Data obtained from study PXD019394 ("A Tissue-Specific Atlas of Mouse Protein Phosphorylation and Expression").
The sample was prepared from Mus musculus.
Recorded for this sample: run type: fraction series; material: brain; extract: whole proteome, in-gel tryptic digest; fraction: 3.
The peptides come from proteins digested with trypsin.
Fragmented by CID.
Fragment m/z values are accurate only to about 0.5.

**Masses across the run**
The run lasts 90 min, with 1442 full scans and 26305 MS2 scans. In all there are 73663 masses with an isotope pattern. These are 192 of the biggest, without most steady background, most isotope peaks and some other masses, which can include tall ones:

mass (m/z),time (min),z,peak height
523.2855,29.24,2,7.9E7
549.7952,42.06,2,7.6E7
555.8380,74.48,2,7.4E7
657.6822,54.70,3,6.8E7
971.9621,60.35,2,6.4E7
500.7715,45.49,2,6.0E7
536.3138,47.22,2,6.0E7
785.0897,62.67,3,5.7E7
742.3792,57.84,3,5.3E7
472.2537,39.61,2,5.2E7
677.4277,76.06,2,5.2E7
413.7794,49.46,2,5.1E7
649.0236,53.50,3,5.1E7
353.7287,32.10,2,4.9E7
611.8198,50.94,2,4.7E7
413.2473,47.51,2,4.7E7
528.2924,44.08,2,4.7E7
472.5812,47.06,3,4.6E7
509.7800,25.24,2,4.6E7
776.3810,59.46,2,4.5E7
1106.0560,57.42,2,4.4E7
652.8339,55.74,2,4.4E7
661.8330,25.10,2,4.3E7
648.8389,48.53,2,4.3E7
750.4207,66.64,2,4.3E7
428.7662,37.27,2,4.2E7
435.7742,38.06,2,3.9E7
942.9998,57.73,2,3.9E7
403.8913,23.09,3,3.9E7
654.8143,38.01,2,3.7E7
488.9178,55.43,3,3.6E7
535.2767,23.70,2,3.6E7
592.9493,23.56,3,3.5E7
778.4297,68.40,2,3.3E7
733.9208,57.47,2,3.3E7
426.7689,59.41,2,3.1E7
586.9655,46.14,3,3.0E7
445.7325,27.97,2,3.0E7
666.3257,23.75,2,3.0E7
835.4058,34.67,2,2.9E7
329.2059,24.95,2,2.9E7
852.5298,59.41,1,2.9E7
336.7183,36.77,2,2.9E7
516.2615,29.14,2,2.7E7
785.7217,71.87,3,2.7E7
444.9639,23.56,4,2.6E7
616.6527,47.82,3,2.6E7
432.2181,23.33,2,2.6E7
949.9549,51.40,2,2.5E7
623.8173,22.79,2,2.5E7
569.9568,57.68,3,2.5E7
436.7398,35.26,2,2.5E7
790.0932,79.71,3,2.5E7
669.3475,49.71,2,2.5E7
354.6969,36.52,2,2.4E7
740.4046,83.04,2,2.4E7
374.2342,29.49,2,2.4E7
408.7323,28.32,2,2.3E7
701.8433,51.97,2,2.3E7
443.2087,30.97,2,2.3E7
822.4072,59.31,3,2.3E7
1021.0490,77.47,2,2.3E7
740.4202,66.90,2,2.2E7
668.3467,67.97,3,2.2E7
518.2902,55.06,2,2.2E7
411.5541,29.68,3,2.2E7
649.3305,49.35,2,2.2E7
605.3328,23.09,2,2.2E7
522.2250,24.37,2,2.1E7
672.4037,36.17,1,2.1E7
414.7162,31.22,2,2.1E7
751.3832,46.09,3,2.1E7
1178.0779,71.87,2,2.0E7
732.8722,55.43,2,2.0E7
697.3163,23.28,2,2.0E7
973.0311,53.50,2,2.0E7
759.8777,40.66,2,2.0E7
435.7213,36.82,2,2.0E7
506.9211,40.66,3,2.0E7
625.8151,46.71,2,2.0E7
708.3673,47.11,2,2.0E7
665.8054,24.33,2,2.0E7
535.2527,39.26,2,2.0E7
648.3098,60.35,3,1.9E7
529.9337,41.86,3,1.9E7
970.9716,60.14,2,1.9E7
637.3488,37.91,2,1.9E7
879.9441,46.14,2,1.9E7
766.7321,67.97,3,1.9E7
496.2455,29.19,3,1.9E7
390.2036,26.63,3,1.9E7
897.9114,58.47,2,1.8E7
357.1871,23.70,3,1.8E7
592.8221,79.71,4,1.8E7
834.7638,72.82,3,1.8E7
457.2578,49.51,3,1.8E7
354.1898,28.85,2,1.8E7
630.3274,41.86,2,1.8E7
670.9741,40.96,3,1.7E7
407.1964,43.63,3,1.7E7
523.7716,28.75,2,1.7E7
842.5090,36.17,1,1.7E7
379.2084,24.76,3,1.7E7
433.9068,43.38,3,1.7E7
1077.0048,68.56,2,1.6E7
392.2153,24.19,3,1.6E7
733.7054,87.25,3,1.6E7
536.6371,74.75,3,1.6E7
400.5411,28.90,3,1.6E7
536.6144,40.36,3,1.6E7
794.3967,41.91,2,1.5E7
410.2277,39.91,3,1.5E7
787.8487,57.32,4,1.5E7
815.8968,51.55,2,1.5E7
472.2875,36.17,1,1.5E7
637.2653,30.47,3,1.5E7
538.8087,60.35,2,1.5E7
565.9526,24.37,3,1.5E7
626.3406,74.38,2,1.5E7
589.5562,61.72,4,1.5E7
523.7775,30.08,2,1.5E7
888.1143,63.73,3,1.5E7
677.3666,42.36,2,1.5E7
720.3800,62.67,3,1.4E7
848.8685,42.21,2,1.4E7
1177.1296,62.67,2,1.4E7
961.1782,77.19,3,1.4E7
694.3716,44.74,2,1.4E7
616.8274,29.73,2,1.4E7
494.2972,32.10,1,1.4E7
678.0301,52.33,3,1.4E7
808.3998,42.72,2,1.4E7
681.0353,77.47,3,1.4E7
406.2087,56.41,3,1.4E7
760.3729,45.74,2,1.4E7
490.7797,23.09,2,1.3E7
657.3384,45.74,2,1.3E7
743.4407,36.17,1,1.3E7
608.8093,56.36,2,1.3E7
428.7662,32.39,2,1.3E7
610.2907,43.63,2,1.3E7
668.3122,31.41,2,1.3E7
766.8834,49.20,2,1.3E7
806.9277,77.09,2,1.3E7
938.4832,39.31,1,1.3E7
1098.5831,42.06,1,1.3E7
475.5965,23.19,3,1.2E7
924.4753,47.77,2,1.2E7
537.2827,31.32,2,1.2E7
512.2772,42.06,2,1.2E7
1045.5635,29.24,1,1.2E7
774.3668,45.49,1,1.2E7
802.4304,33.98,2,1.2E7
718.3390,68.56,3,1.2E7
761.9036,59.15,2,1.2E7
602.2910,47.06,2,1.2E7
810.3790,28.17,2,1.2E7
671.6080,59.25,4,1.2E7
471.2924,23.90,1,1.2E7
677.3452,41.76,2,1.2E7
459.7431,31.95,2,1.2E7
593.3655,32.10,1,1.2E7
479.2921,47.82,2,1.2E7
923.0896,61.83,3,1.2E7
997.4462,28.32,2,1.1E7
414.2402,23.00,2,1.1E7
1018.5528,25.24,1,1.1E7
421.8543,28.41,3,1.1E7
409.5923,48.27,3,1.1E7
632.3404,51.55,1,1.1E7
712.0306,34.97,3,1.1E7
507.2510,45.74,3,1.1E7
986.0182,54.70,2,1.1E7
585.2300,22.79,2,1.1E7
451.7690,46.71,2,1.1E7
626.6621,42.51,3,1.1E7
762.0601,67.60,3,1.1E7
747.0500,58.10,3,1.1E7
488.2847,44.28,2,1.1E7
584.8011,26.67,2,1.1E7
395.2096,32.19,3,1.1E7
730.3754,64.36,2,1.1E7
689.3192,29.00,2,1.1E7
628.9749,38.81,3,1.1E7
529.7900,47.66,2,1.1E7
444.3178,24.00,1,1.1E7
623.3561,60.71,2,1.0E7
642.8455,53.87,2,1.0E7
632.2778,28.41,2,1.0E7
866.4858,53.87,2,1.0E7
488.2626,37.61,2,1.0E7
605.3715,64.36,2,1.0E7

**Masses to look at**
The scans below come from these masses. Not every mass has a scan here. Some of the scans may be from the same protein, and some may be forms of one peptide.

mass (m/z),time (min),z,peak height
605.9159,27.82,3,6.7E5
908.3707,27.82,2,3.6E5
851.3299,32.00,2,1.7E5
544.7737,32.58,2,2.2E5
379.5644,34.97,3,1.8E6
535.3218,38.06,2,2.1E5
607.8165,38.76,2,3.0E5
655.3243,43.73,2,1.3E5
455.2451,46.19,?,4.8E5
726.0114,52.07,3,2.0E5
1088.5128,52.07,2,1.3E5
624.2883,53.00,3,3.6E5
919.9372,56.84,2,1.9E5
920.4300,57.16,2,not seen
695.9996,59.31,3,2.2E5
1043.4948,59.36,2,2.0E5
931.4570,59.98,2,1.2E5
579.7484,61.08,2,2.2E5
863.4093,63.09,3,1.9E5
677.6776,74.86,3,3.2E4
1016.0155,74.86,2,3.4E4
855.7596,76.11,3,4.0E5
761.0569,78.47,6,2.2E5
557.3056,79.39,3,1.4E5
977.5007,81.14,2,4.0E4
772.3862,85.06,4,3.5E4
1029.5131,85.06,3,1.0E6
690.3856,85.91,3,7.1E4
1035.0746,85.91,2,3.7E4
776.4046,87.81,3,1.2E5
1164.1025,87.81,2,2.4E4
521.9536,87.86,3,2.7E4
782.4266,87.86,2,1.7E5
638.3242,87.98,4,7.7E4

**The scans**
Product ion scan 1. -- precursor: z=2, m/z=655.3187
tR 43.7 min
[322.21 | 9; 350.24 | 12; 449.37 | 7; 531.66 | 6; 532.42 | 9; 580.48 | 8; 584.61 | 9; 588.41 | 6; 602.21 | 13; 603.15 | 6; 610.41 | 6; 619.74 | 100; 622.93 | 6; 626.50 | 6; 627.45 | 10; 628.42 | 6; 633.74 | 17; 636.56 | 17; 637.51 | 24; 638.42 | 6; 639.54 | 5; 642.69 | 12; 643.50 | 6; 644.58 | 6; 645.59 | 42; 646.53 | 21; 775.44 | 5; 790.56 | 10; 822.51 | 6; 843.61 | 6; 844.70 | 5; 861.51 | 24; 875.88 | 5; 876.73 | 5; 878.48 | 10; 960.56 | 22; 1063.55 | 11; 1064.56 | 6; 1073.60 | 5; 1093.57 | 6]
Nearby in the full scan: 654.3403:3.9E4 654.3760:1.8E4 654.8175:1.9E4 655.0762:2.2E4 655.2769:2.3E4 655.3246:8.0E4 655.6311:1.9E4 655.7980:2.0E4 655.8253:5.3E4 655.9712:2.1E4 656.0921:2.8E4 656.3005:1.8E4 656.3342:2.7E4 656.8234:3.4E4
Assignment: WYVASDGGVVEK - 0.90
From: FERM and PDZ domain-containing protein 4 (Frmpd4, A2AFR3)
Peak labels:
mz,ion
861.51,y9+
960.56,y10+
350.24,b2+
790.56,y8+
322.21,a2+
449.37,b3+
843.61,y9-H2O+
588.41,y6+

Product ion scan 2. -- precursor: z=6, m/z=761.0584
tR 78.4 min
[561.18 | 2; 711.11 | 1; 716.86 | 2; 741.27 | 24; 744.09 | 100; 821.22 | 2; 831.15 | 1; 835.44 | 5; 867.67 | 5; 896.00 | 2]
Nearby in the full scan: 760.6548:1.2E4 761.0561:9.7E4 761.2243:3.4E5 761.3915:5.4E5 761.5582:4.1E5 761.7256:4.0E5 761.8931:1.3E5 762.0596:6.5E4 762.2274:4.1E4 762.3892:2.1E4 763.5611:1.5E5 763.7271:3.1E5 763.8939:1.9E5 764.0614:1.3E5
Assignment: unknown

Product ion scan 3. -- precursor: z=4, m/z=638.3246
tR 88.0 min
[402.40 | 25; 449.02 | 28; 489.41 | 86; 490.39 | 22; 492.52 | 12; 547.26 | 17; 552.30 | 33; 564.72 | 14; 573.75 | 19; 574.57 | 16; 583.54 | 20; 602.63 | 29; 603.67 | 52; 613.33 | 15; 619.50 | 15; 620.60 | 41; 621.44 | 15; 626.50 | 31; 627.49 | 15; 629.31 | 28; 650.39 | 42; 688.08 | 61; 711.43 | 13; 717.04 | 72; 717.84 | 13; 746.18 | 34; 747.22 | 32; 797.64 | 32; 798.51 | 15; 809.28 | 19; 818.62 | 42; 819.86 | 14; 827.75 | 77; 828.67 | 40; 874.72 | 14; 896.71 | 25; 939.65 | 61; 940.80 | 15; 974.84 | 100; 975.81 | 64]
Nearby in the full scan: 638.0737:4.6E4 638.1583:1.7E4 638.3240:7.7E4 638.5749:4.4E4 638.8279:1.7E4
Assignment: TPQDLEIVYSYLHGMEALSNLR as its M+1 isotope - 0.80
From: Rap guanine nucleotide exchange factor 2 (Rapgef2, A0A0A6YWG7), if the peptide is right
Peak labels:
mz,ion
974.84,b17++
489.41,y4+
827.75,y14++
746.18,y13++
552.30,y14+++
797.64,b7+
602.63,y5+
402.40,y3+
896.71,b8+
490.39,y4+ M+1
809.28,b14++
798.51,b7+ M+1
874.72,b15++
564.72,y10++

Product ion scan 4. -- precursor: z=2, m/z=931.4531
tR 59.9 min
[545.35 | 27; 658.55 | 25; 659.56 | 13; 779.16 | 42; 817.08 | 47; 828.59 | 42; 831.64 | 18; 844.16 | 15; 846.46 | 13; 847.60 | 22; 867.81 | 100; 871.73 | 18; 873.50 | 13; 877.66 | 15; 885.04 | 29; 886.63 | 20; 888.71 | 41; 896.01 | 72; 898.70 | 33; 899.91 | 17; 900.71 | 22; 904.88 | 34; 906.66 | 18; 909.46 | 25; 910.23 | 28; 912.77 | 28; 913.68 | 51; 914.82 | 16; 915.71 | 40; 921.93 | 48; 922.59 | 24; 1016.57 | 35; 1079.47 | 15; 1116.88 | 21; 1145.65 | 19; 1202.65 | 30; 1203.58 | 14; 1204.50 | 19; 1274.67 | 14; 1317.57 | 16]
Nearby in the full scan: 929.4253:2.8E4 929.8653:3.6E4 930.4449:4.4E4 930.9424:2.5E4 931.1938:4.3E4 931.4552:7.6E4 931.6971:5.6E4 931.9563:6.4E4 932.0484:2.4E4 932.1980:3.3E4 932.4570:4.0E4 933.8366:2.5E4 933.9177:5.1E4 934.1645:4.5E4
Assignment: LEEDTEETSGLLEQLR - 0.90
From: Golgin subfamily A member 3 (Golga3, P55937)
Peak labels:
mz,ion
828.59,y7+
915.71,y8+
1016.57,y9+
545.35,y4+
658.55,y5+
922.59,parent-H2O++
1204.50,b11+
1145.65,y10+
1317.57,b12+
1274.67,y11+
659.56,y5+ M+1
846.46,b7+

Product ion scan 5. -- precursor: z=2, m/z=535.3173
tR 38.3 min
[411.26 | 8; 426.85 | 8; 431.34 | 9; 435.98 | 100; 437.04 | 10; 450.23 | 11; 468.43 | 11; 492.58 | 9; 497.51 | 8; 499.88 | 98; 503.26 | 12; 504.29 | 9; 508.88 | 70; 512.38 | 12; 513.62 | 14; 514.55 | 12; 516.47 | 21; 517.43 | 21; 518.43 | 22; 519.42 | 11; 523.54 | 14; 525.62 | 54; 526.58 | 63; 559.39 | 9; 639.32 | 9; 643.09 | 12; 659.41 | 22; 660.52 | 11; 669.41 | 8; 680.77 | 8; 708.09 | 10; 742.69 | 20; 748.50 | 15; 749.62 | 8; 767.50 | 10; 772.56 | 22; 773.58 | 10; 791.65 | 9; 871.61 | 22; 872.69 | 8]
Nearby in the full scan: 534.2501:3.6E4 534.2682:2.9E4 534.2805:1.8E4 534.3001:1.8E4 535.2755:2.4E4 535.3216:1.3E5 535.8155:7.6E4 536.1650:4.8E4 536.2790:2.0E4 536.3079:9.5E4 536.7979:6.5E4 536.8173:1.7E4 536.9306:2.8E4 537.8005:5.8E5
Assignment: VVVLEVQQR - 0.90
From: Ubiquitin carboxyl-terminal hydrolase 19 (Usp19, Q3UJD6)
Peak labels:
mz,ion
526.58,parent-H2O++
659.41,y5+
871.61,y7+
772.56,y6+
660.52,y5+ M+1
767.50,b7+
773.58,y6+ M+1
639.32,b6+
431.34,y3+
411.26,b4+
872.69,y7+ M+1

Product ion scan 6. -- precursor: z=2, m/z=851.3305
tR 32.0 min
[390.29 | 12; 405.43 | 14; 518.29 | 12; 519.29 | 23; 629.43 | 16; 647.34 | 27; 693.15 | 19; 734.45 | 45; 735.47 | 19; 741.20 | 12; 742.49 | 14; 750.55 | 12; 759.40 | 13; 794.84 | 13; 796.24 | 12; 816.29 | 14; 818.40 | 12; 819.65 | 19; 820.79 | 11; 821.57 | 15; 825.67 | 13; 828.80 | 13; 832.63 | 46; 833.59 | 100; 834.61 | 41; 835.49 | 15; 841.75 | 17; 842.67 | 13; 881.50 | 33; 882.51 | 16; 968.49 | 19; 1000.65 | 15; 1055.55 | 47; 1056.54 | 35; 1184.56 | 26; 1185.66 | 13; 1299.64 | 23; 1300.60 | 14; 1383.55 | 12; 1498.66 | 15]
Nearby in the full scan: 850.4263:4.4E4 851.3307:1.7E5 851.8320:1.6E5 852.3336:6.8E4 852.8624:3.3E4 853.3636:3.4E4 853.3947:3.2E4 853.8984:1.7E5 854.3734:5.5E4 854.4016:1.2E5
Assignment: SDAEDEC(+71.04)FSQEADGK - 0.75
From: Phosphatidylinositol 4-kinase alpha (Pi4ka, E9Q3L2), if the peptide is right
Peak labels:
mz,ion
1055.55,y9+
734.45,y7+
1056.54,y9+ M+1
881.50,y8+
647.34,b6+ or y6+
1184.56,y10+
519.29,y5+
1299.64,y11+
968.49,b8+
735.47,y7+ M+1
882.51,y8+ M+1
629.43,y6-H2O+ or b6-H2O+
1498.66,b13+
1300.60,y11+ M+1
1185.66,y10+ M+1
750.55,y13++
1383.55,b12+
390.29,y4+
518.29,b5+

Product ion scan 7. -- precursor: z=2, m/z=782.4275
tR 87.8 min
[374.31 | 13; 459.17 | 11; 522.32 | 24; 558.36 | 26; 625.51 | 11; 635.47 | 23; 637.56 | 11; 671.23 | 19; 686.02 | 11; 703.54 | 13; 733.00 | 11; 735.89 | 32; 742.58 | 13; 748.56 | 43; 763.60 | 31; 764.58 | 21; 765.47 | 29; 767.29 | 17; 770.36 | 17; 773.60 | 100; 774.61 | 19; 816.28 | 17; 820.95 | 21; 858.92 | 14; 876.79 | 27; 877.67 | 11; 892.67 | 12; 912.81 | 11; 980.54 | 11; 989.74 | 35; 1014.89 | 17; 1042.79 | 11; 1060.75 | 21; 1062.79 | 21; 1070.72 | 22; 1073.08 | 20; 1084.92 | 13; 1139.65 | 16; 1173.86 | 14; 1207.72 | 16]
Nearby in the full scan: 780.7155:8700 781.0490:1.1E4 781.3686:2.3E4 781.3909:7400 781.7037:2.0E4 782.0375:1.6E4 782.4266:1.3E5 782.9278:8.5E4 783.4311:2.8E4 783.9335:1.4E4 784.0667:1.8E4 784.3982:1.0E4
Assignment: QDM(+15.99)LALQIIDLFK - 0.99
From: Phosphatidylinositol 4-kinase alpha (Pi4ka, E9Q3L2)
Peak labels:
mz,ion
773.60,parent-H2O++
748.56,y6+
989.74,y8+
558.36,b5-NH3+
522.32,y4+
635.47,y5+
1060.75,y9+
1139.65,b10-H2O+
1173.86,y10+
1042.79,b9+ or y9-H2O+

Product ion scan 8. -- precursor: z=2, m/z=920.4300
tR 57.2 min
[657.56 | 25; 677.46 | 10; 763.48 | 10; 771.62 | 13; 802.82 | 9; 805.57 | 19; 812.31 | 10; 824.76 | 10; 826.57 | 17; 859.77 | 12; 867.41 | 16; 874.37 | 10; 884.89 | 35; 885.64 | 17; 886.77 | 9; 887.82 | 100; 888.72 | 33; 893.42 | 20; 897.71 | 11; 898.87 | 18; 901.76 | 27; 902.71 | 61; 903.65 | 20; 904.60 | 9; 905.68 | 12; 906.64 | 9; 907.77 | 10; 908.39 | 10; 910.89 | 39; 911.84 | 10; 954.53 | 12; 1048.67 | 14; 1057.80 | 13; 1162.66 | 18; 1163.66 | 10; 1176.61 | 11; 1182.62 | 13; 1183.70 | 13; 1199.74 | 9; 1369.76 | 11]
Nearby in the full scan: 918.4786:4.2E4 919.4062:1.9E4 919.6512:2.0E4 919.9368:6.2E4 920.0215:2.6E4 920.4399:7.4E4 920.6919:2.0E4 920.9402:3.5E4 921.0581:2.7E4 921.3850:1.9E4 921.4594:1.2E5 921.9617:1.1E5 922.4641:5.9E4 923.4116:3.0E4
Assignment: SFEAEINYNNPLGTGGR as its M+1 isotope - 0.40
From: Ubiquitin carboxyl-terminal hydrolase 19 (Usp19, Q3UJD6), if the peptide is right
Peak labels:
mz,ion
910.89,parent-H2O++
657.56,y7+
1162.66,y11+
885.64,y9+
1048.67,y10+
771.62,y8+
1182.62,b10+
954.53,b8+
763.48,a7+
677.46,b6+
1163.66,y11+ M+1
886.77,y9+ M+1

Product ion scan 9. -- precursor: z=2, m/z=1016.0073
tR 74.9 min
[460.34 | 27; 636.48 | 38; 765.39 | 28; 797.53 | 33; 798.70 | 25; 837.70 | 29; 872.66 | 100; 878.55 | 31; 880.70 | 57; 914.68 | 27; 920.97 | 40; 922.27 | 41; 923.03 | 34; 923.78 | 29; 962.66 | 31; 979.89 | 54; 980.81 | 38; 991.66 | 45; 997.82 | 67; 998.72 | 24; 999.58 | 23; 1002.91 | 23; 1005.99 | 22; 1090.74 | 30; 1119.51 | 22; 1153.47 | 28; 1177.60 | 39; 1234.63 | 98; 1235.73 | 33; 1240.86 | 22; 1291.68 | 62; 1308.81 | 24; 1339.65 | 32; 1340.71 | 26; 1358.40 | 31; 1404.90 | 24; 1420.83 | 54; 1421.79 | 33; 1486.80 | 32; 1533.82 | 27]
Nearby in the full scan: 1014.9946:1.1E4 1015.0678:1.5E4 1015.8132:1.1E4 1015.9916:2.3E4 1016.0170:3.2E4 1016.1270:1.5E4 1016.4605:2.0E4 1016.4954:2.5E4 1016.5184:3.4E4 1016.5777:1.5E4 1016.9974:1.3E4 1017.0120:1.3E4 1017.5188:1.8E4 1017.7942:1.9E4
Assignment: GETPLELGDDC(+57.02)SLALVWR - 0.90
From: Ubiquitin carboxyl-terminal hydrolase 19 (Usp19, Q3UJD6)
Peak labels:
mz,ion
872.66,y15++
1234.63,y10+
1291.68,y11+
797.53,b8+
1235.73,y10+ M+1
460.34,y3+
1533.82,y13+
1404.90,y12+
1119.51,y9+

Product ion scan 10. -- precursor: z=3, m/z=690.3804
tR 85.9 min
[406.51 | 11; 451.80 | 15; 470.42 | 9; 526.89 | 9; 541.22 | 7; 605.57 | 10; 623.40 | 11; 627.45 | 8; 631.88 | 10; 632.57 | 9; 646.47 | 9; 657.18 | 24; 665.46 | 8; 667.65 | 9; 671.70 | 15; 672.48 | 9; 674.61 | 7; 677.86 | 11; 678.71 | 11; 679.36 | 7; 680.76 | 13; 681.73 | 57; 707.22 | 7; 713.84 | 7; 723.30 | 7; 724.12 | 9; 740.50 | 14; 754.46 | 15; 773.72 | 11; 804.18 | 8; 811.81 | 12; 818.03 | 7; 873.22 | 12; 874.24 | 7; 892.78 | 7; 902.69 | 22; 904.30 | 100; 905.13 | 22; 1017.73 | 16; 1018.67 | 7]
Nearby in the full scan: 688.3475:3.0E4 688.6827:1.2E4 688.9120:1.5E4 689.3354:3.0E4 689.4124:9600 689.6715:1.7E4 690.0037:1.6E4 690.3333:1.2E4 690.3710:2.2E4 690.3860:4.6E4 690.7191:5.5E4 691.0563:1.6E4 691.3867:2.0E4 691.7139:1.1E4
Assignment: EQQQLLAQLDPSLVAFLR - 0.90
From: RNA polymerase II-associated protein 1 (Rpap1, Q80TE0)
Peak labels:
mz,ion
902.69,y8+
1017.73,y9+
740.50,b6+
773.72,b14-H2O++
605.57,y5+
526.89,b9++
724.12,b13-H2O++
667.65,b12-H2O++
627.45,b5+
665.46,y12++
818.03,b15++
1018.67,y9+ M+1

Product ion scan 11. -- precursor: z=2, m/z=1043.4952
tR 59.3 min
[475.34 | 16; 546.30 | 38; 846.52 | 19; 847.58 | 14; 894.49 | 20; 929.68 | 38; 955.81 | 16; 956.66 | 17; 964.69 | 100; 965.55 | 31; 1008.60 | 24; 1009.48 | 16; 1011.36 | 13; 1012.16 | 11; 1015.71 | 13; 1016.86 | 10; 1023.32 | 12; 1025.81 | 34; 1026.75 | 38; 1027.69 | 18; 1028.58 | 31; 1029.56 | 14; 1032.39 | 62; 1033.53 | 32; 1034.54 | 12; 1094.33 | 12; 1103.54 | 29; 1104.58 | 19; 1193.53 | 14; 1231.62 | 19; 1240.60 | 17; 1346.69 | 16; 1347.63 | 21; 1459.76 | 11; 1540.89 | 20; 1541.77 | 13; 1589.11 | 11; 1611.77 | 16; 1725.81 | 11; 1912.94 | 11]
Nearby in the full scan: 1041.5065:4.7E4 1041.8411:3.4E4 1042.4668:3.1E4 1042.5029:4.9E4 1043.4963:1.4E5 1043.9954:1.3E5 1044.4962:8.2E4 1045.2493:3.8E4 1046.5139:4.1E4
Assignment: SAPELELDQAGENSVANWR - 0.99
From: Phosphatidylinositol 4-kinase alpha (Pi4ka, E9Q3L2)
Peak labels:
mz,ion
964.69,y17++
1032.39,y9+
546.30,y4+
1033.53,y9+ M+1
1103.54,y10+
1540.89,b15+
1104.58,y10+ M+1
846.52,y7+
1231.62,y11+
1240.60,b12+
1611.77,b16+
475.34,y3+
1346.69,y12+
1541.77,b15+ M+1
1725.81,b17+
1459.76,y13+

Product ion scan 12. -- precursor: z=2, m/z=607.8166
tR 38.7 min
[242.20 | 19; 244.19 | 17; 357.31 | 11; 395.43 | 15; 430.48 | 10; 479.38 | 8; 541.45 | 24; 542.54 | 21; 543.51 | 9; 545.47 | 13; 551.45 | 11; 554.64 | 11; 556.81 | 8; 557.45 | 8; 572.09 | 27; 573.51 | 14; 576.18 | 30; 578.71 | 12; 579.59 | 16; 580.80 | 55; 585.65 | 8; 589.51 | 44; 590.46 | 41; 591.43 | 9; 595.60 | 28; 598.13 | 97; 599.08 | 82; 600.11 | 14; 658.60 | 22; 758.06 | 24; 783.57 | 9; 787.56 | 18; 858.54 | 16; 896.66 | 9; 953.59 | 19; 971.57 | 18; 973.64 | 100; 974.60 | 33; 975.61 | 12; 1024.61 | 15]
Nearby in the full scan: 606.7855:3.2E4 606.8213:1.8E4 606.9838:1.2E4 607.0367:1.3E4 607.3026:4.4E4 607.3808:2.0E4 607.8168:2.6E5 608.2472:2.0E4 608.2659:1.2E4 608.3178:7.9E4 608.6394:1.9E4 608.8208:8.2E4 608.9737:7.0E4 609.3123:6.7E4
Assignment: LQDAELDSVPK - 0.99
From: Synaptosomal-associated protein 29 (Snap29, Q9ERB0)
Peak labels:
mz,ion
973.64,y9+
974.60,y9+ M+1
658.60,y6+
953.59,b9-H2O+
242.20,b2+
971.57,b9+
787.56,y7+
244.19,y2+
858.54,y8+
545.47,y5+
357.31,b3+
551.45,y10++
430.48,y4+
557.45,b5+

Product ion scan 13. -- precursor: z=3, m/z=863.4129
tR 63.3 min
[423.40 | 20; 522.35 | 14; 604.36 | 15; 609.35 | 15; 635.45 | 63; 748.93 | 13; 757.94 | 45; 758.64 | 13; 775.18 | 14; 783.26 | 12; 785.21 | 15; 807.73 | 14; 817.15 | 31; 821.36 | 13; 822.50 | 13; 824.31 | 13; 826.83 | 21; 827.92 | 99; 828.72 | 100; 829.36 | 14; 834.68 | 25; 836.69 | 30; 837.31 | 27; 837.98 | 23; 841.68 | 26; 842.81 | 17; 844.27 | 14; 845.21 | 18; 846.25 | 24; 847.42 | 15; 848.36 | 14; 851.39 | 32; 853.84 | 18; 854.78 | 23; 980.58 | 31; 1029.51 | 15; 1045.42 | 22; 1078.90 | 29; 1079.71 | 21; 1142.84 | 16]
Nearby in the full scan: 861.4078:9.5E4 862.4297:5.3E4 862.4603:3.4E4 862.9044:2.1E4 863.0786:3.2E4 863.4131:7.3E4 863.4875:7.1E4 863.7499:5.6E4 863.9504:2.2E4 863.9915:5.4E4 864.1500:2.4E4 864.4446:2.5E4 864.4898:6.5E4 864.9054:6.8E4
Assignment: no reliable match

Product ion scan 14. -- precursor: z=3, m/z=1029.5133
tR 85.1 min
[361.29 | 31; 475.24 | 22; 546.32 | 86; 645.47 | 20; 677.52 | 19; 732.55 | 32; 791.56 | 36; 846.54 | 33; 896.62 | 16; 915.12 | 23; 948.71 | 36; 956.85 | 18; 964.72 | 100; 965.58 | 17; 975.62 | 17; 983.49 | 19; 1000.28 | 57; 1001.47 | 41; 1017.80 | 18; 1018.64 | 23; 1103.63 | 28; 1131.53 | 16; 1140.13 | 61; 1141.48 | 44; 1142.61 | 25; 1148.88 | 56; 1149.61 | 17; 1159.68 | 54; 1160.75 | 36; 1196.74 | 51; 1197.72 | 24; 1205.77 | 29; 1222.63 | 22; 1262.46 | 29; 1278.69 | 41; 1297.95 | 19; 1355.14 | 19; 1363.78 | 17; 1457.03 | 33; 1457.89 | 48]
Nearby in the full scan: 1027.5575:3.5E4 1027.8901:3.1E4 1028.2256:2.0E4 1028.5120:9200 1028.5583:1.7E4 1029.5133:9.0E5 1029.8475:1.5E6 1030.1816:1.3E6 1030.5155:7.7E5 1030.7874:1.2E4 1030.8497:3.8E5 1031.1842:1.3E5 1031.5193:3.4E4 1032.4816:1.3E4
Compared with scan 11, this peptide measures about 1000.54 Da heavier. Shared peaks include scan 11's y3+, y4+, y7+, y10+ and y17++.
Assignment: LITWYNPLSAPELELDQAGENSVANWR - 0.99
From: Phosphatidylinositol 4-kinase alpha (Pi4ka, E9Q3L2)
Peak labels:
mz,ion
964.72,y17++
546.32,y4+
1000.28,y18++
1148.88,y21++
1159.68,b10+
791.56,b6+
1160.75,b10+ M+1
846.54,y7+
1457.03,b26++
732.55,y6+
361.29,y2+
1205.77,y22++
1262.46,b23-H2O++
1103.63,y10+
475.24,y3+
645.47,y5+
677.52,b5+
983.49,b17-H2O++ or b8-H2O+
1297.95,b24-H2O++
1363.78,b25++
975.62,y8+

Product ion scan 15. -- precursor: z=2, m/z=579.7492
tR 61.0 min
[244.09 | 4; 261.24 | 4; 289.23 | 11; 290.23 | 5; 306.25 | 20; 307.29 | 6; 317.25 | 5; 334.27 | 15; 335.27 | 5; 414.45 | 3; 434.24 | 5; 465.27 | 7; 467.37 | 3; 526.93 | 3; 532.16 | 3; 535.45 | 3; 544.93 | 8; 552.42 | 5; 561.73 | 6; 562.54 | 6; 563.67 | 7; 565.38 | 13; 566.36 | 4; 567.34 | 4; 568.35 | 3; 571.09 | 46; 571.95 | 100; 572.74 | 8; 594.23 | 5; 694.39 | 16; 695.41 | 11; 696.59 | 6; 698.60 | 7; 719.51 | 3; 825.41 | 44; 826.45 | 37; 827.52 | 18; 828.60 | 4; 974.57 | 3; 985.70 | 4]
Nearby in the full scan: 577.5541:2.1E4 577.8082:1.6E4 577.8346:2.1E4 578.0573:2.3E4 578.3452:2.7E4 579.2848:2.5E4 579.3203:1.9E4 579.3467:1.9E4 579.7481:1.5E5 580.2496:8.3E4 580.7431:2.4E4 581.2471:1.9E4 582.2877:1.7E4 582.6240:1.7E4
Assignment: WFMEMC(+57.02)VR - 0.99
From: Phosphatidylinositol 4-kinase alpha (Pi4ka, E9Q3L2)
Peak labels:
mz,ion
571.09,parent-H2O++
825.41,y6+
306.25,a2+
694.39,y5+
334.27,b2+
565.38,y4+
465.27,b3+
434.24,y3+
594.23,b4+

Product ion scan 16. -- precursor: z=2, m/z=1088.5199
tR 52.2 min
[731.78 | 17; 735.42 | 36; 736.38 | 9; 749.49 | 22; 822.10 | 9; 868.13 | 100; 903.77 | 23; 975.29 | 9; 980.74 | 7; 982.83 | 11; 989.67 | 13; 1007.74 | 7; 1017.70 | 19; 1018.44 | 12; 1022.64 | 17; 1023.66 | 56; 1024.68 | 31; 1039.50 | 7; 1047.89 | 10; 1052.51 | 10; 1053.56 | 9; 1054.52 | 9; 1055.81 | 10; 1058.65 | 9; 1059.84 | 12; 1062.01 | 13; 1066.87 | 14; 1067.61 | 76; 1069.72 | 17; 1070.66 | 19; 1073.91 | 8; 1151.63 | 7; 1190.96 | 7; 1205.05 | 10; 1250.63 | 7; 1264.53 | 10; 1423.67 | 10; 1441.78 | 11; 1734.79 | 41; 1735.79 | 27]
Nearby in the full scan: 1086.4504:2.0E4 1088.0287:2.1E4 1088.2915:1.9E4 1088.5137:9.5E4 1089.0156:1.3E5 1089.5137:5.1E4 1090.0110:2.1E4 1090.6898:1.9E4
Assignment: VVATAPGC(+57.02)GVIEC(+71.04)IPDC(+57.02)TSR - 0.40
From: Phosphatidylinositol 4-kinase alpha (Pi4ka, E9Q3L2), if the peptide is right
Peak labels:
mz,ion
868.13,y15++
1734.79,y15+
735.42,y6+
1735.79,y15+ M+1
903.77,y16++
1022.64,y8+
989.67,y18++
1441.78,b14+
1423.67,b14-H2O+
1264.53,y10+
736.38,y6+ M+1
1151.63,y9+
1007.74,b11-H2O+
980.74,y18-H2O++

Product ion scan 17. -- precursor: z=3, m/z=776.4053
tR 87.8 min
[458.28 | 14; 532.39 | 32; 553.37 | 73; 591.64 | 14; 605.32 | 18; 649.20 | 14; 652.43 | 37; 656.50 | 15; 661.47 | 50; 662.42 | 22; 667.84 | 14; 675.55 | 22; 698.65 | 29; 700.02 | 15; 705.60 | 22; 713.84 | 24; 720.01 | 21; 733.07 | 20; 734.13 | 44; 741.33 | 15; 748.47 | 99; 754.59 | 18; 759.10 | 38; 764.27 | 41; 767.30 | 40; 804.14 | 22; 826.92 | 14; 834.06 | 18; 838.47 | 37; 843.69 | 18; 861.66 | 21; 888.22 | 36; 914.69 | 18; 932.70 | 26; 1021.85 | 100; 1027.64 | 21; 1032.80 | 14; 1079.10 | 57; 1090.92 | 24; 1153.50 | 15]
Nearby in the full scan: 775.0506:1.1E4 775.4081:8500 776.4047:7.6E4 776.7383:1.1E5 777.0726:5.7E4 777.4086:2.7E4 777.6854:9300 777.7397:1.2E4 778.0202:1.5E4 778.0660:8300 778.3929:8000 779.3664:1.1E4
Assignment: GLDPAVVSTLEALEALSEEQQK - 0.90
From: FERM and PDZ domain-containing protein 4 (Frmpd4, A2AFR3)
Peak labels:
mz,ion
1021.85,y19++
748.47,y6+
553.37,b6+
1079.10,y20++
661.47,y5+
734.13,b15++
652.43,b7+
838.47,y15++
888.22,y16++
532.39,y4+
698.65,b14++
932.70,y8+
662.42,y5+ M+1
861.66,y7+
834.06,b17++

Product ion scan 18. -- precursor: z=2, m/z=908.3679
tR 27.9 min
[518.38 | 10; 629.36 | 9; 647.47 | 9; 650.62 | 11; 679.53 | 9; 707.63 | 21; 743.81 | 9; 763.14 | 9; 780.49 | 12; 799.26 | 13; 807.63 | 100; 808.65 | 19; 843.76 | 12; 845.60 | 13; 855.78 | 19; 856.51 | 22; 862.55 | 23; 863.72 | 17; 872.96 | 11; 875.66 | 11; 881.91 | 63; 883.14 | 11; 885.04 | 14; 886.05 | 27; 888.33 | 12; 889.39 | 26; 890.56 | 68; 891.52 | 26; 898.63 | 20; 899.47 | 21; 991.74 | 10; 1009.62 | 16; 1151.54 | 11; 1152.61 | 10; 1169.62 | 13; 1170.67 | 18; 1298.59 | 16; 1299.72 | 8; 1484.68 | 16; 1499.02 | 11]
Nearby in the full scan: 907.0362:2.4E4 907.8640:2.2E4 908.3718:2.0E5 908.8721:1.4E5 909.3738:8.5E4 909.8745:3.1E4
Assignment: SDAEDEC(+57.02)FSQEADGKK - 0.99
From: Phosphatidylinositol 4-kinase alpha (Pi4ka, E9Q3L2)
Peak labels:
mz,ion
807.63,y14++
862.55,y8+
707.63,y12++
899.47,parent-H2O++
1009.62,y9+
1298.59,b11+ or y11+
1484.68,b13+
1169.62,y10+
1151.54,b10-H2O+
518.38,y5+ or b5+
629.36,b6-H2O+
647.47,y6+

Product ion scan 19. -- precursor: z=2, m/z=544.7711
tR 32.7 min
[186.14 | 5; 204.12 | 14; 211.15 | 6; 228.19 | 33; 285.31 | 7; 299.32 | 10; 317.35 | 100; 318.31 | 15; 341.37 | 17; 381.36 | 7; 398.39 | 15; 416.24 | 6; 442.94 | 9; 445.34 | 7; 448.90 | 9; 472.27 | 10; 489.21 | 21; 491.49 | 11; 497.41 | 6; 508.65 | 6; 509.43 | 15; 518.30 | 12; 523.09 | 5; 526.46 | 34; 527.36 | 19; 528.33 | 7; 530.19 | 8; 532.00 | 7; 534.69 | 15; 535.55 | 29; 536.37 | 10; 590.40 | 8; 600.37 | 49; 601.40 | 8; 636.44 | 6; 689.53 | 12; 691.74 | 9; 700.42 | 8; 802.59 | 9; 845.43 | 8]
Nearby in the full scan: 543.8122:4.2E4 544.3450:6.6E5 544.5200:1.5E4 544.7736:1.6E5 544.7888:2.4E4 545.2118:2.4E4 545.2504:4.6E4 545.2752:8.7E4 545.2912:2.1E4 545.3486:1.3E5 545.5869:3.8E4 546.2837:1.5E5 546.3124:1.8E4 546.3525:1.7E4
Assignment: unknown

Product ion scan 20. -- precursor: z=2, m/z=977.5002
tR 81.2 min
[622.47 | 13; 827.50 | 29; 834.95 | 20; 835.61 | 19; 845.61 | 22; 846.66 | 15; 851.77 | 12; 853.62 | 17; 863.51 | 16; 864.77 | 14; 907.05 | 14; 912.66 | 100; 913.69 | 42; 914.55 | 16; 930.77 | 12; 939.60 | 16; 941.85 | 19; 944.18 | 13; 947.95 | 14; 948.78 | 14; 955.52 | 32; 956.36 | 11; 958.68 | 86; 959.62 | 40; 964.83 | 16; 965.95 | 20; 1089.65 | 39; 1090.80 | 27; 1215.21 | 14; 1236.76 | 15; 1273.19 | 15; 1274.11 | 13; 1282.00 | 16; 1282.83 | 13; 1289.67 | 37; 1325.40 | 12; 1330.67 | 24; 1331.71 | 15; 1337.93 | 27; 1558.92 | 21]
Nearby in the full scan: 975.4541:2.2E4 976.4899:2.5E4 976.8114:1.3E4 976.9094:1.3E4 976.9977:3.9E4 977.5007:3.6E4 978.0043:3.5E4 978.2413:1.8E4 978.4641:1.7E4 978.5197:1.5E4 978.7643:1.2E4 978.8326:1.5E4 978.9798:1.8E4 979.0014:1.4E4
Assignment: EWGLETFLPSAVLQSM(+15.99)K as its M+2 isotope - 0.60
From: FERM and PDZ domain-containing protein 4 (Frmpd4, A2AFR3), if the peptide is right
Peak labels:
mz,ion
1089.65,y10+
1090.80,y10+ M+1
1337.93,y12+
1330.67,b12+
845.61,b7-H2O+
835.61,a7+
863.51,b7+
846.66,b7-H2O+ M+1
1331.71,b12+ M+1
1236.76,y11+
622.47,y5+

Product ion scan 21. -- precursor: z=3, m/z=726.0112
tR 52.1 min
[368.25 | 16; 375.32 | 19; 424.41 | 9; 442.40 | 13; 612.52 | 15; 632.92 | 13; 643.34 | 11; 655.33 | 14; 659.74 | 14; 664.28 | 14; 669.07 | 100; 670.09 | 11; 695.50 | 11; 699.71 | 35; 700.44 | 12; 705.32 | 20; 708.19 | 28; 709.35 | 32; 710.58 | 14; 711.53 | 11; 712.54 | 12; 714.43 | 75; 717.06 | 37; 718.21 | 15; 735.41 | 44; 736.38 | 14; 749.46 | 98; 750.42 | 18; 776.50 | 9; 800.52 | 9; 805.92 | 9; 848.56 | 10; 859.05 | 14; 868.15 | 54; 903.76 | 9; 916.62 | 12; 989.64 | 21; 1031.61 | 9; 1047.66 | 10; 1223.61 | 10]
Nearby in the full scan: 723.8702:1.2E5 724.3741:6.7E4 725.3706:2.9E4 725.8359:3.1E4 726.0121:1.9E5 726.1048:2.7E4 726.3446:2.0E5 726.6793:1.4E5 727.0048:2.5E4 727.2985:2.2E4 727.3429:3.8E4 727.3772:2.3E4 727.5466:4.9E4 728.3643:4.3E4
Assignment: no confident match

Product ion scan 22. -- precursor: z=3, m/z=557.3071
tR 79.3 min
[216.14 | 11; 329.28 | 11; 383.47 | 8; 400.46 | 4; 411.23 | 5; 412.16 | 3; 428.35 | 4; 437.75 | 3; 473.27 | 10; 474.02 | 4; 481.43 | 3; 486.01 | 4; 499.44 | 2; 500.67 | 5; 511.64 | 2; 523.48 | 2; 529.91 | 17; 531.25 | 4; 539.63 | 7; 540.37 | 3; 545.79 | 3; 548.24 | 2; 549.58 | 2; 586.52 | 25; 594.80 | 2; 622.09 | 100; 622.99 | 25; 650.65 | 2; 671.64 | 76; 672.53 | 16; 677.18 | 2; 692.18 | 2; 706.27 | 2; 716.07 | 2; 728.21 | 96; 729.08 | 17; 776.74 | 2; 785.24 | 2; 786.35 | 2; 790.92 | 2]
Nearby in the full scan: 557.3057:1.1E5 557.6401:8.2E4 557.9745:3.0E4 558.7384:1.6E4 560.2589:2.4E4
Assignment: TNLVALLADFSHVNR - 0.99
From: FERM and PDZ domain-containing protein 4 (Frmpd4, A2AFR3)
Peak labels:
mz,ion
622.09,y11++
728.21,y13++
671.64,y12++
586.52,y10++
529.91,y9++ or b10++
329.28,b3+
216.14,b2+
473.27,y8++
411.23,b4-NH3+
428.35,b4+
437.75,y7++
481.43,b5-H2O+
499.44,b5+
785.24,y14++

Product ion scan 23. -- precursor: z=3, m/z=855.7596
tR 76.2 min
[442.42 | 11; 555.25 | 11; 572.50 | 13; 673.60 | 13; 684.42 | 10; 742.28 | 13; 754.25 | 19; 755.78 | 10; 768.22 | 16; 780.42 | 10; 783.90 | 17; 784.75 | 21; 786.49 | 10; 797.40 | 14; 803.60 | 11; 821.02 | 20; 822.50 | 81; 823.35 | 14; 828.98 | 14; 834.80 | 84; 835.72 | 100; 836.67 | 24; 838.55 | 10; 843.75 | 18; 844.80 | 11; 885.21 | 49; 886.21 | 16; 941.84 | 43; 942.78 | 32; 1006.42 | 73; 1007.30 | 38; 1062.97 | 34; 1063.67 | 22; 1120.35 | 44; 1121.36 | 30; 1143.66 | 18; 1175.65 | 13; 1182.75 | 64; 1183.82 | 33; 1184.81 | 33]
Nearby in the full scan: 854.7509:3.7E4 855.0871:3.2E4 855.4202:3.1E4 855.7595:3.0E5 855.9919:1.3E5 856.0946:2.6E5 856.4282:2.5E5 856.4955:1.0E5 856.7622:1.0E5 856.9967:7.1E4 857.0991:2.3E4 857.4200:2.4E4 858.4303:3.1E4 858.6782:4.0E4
Assignment: TPQDLEIVYSYLHGM(+15.99)EALSNLR - 0.99
From: Rap guanine nucleotide exchange factor 2 (Rapgef2, A0A0A6YWG7)
Peak labels:
mz,ion
835.72,y14++
822.50,y21+++
1006.42,y9+
885.21,y15++
1120.35,y19++
941.84,y16++
1007.30,y9+ M+1
1062.97,y18++
754.25,y13++
1143.66,y10+
797.40,b7+
572.50,y10++
673.60,y6+
555.25,b5+
684.42,b6+
780.42,b13++ or b7-NH3+

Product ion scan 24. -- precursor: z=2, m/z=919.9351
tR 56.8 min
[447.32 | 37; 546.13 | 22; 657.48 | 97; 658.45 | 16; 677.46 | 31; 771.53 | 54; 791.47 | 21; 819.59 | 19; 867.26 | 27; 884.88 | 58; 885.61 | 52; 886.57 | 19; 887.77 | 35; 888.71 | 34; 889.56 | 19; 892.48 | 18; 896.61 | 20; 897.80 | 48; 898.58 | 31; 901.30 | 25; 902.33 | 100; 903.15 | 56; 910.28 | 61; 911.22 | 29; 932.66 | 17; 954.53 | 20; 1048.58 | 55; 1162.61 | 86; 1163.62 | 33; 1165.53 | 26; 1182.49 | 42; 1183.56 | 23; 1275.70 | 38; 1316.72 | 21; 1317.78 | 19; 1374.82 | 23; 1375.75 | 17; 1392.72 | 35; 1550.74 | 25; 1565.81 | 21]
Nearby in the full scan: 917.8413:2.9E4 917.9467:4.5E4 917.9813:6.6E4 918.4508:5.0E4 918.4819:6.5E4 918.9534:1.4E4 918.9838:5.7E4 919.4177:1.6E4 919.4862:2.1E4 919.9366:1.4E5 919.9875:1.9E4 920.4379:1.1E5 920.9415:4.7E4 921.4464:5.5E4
Assignment: SFEAEINYNNPLGTGGR - 0.99
From: Ubiquitin carboxyl-terminal hydrolase 19 (Usp19, Q3UJD6)
Peak labels:
mz,ion
657.48,y7+
1162.61,y11+
1048.58,y10+
771.53,y8+
885.61,y9+
1182.49,b10+
1275.70,y12+
447.32,y5+
1392.72,b12+
1163.62,y11+ M+1
677.46,b6+
1165.53,b10-NH3+
1550.74,b14+
1183.56,b10+ M+1
1374.82,b12-H2O+
791.47,b7+
954.53,b8+
886.57,y9+ M+1
1375.75,b12-H2O+ M+1
658.45,y7+ M+1

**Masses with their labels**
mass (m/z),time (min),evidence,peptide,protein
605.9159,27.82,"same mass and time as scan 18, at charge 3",SDAEDEC(+57.02)FSQEADGKK,Pi4ka
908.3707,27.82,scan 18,SDAEDEC(+57.02)FSQEADGKK,Pi4ka
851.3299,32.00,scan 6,SDAEDEC(+71.04)FSQEADGK (uncertain),"Pi4ka, if the peptide is right"
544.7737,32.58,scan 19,unknown,-
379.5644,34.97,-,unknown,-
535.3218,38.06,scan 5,VVVLEVQQR,Usp19
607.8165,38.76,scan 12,LQDAELDSVPK,Snap29
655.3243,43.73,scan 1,WYVASDGGVVEK,Frmpd4
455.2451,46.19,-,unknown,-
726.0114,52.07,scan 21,unknown,-
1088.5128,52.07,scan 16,VVATAPGC(+57.02)GVIEC(+71.04)IPDC(+57.02)TSR (only a guess),"Pi4ka, if the peptide is right"
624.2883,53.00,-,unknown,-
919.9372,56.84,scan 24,SFEAEINYNNPLGTGGR,Usp19
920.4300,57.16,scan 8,SFEAEINYNNPLGTGGR as its M+1 isotope (only a guess),"Usp19, if the peptide is right"
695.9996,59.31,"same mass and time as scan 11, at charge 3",SAPELELDQAGENSVANWR,Pi4ka
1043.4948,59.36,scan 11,SAPELELDQAGENSVANWR,Pi4ka
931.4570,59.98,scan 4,LEEDTEETSGLLEQLR,Golga3
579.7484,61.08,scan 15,WFMEMC(+57.02)VR,Pi4ka
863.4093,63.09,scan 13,unknown,-
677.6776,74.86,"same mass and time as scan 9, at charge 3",GETPLELGDDC(+57.02)SLALVWR,Usp19
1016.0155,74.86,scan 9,GETPLELGDDC(+57.02)SLALVWR,Usp19
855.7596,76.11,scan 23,TPQDLEIVYSYLHGM(+15.99)EALSNLR,Rapgef2
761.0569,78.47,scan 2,unknown,-
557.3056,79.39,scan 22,TNLVALLADFSHVNR,Frmpd4
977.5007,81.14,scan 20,EWGLETFLPSAVLQSM(+15.99)K as its M+2 isotope (uncertain),"Frmpd4, if the peptide is right"
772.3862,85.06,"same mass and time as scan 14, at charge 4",LITWYNPLSAPELELDQAGENSVANWR,Pi4ka
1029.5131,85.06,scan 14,LITWYNPLSAPELELDQAGENSVANWR,Pi4ka
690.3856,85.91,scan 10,EQQQLLAQLDPSLVAFLR,Rpap1
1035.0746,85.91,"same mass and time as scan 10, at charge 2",EQQQLLAQLDPSLVAFLR,Rpap1
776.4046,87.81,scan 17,GLDPAVVSTLEALEALSEEQQK,Frmpd4
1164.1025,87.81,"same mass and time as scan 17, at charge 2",GLDPAVVSTLEALEALSEEQQK,Frmpd4
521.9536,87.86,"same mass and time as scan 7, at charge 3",QDM(+15.99)LALQIIDLFK,Pi4ka
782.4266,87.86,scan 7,QDM(+15.99)LALQIIDLFK,Pi4ka
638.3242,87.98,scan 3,TPQDLEIVYSYLHGMEALSNLR as its M+1 isotope (uncertain),"Rapgef2, if the peptide is right"

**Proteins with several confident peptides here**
- Scans 1, 17 and 22: 3 peptides of FERM and PDZ domain-containing protein 4 (Frmpd4, A2AFR3). These scans cover residues 455-469, 864-885 and 1091-1102 of its 1320 residues. Scan 20 may belong here too.
- Scans 5, 9 and 24: 3 peptides of Ubiquitin carboxyl-terminal hydrolase 19 (Usp19, Q3UJD6). These scans cover residues 571-587, 814-822 and 1049-1066 of its 1360 residues. Scan 8 may belong here too.
- Scans 7, 11, 14, 15 and 18: 5 peptides of Phosphatidylinositol 4-kinase alpha (Pi4ka, E9Q3L2). These scans cover residues 1506-1532, 1829-1844, 1860-1872 and 2018-2025 of its 2105 residues. Scans 6 and 16 may belong here too.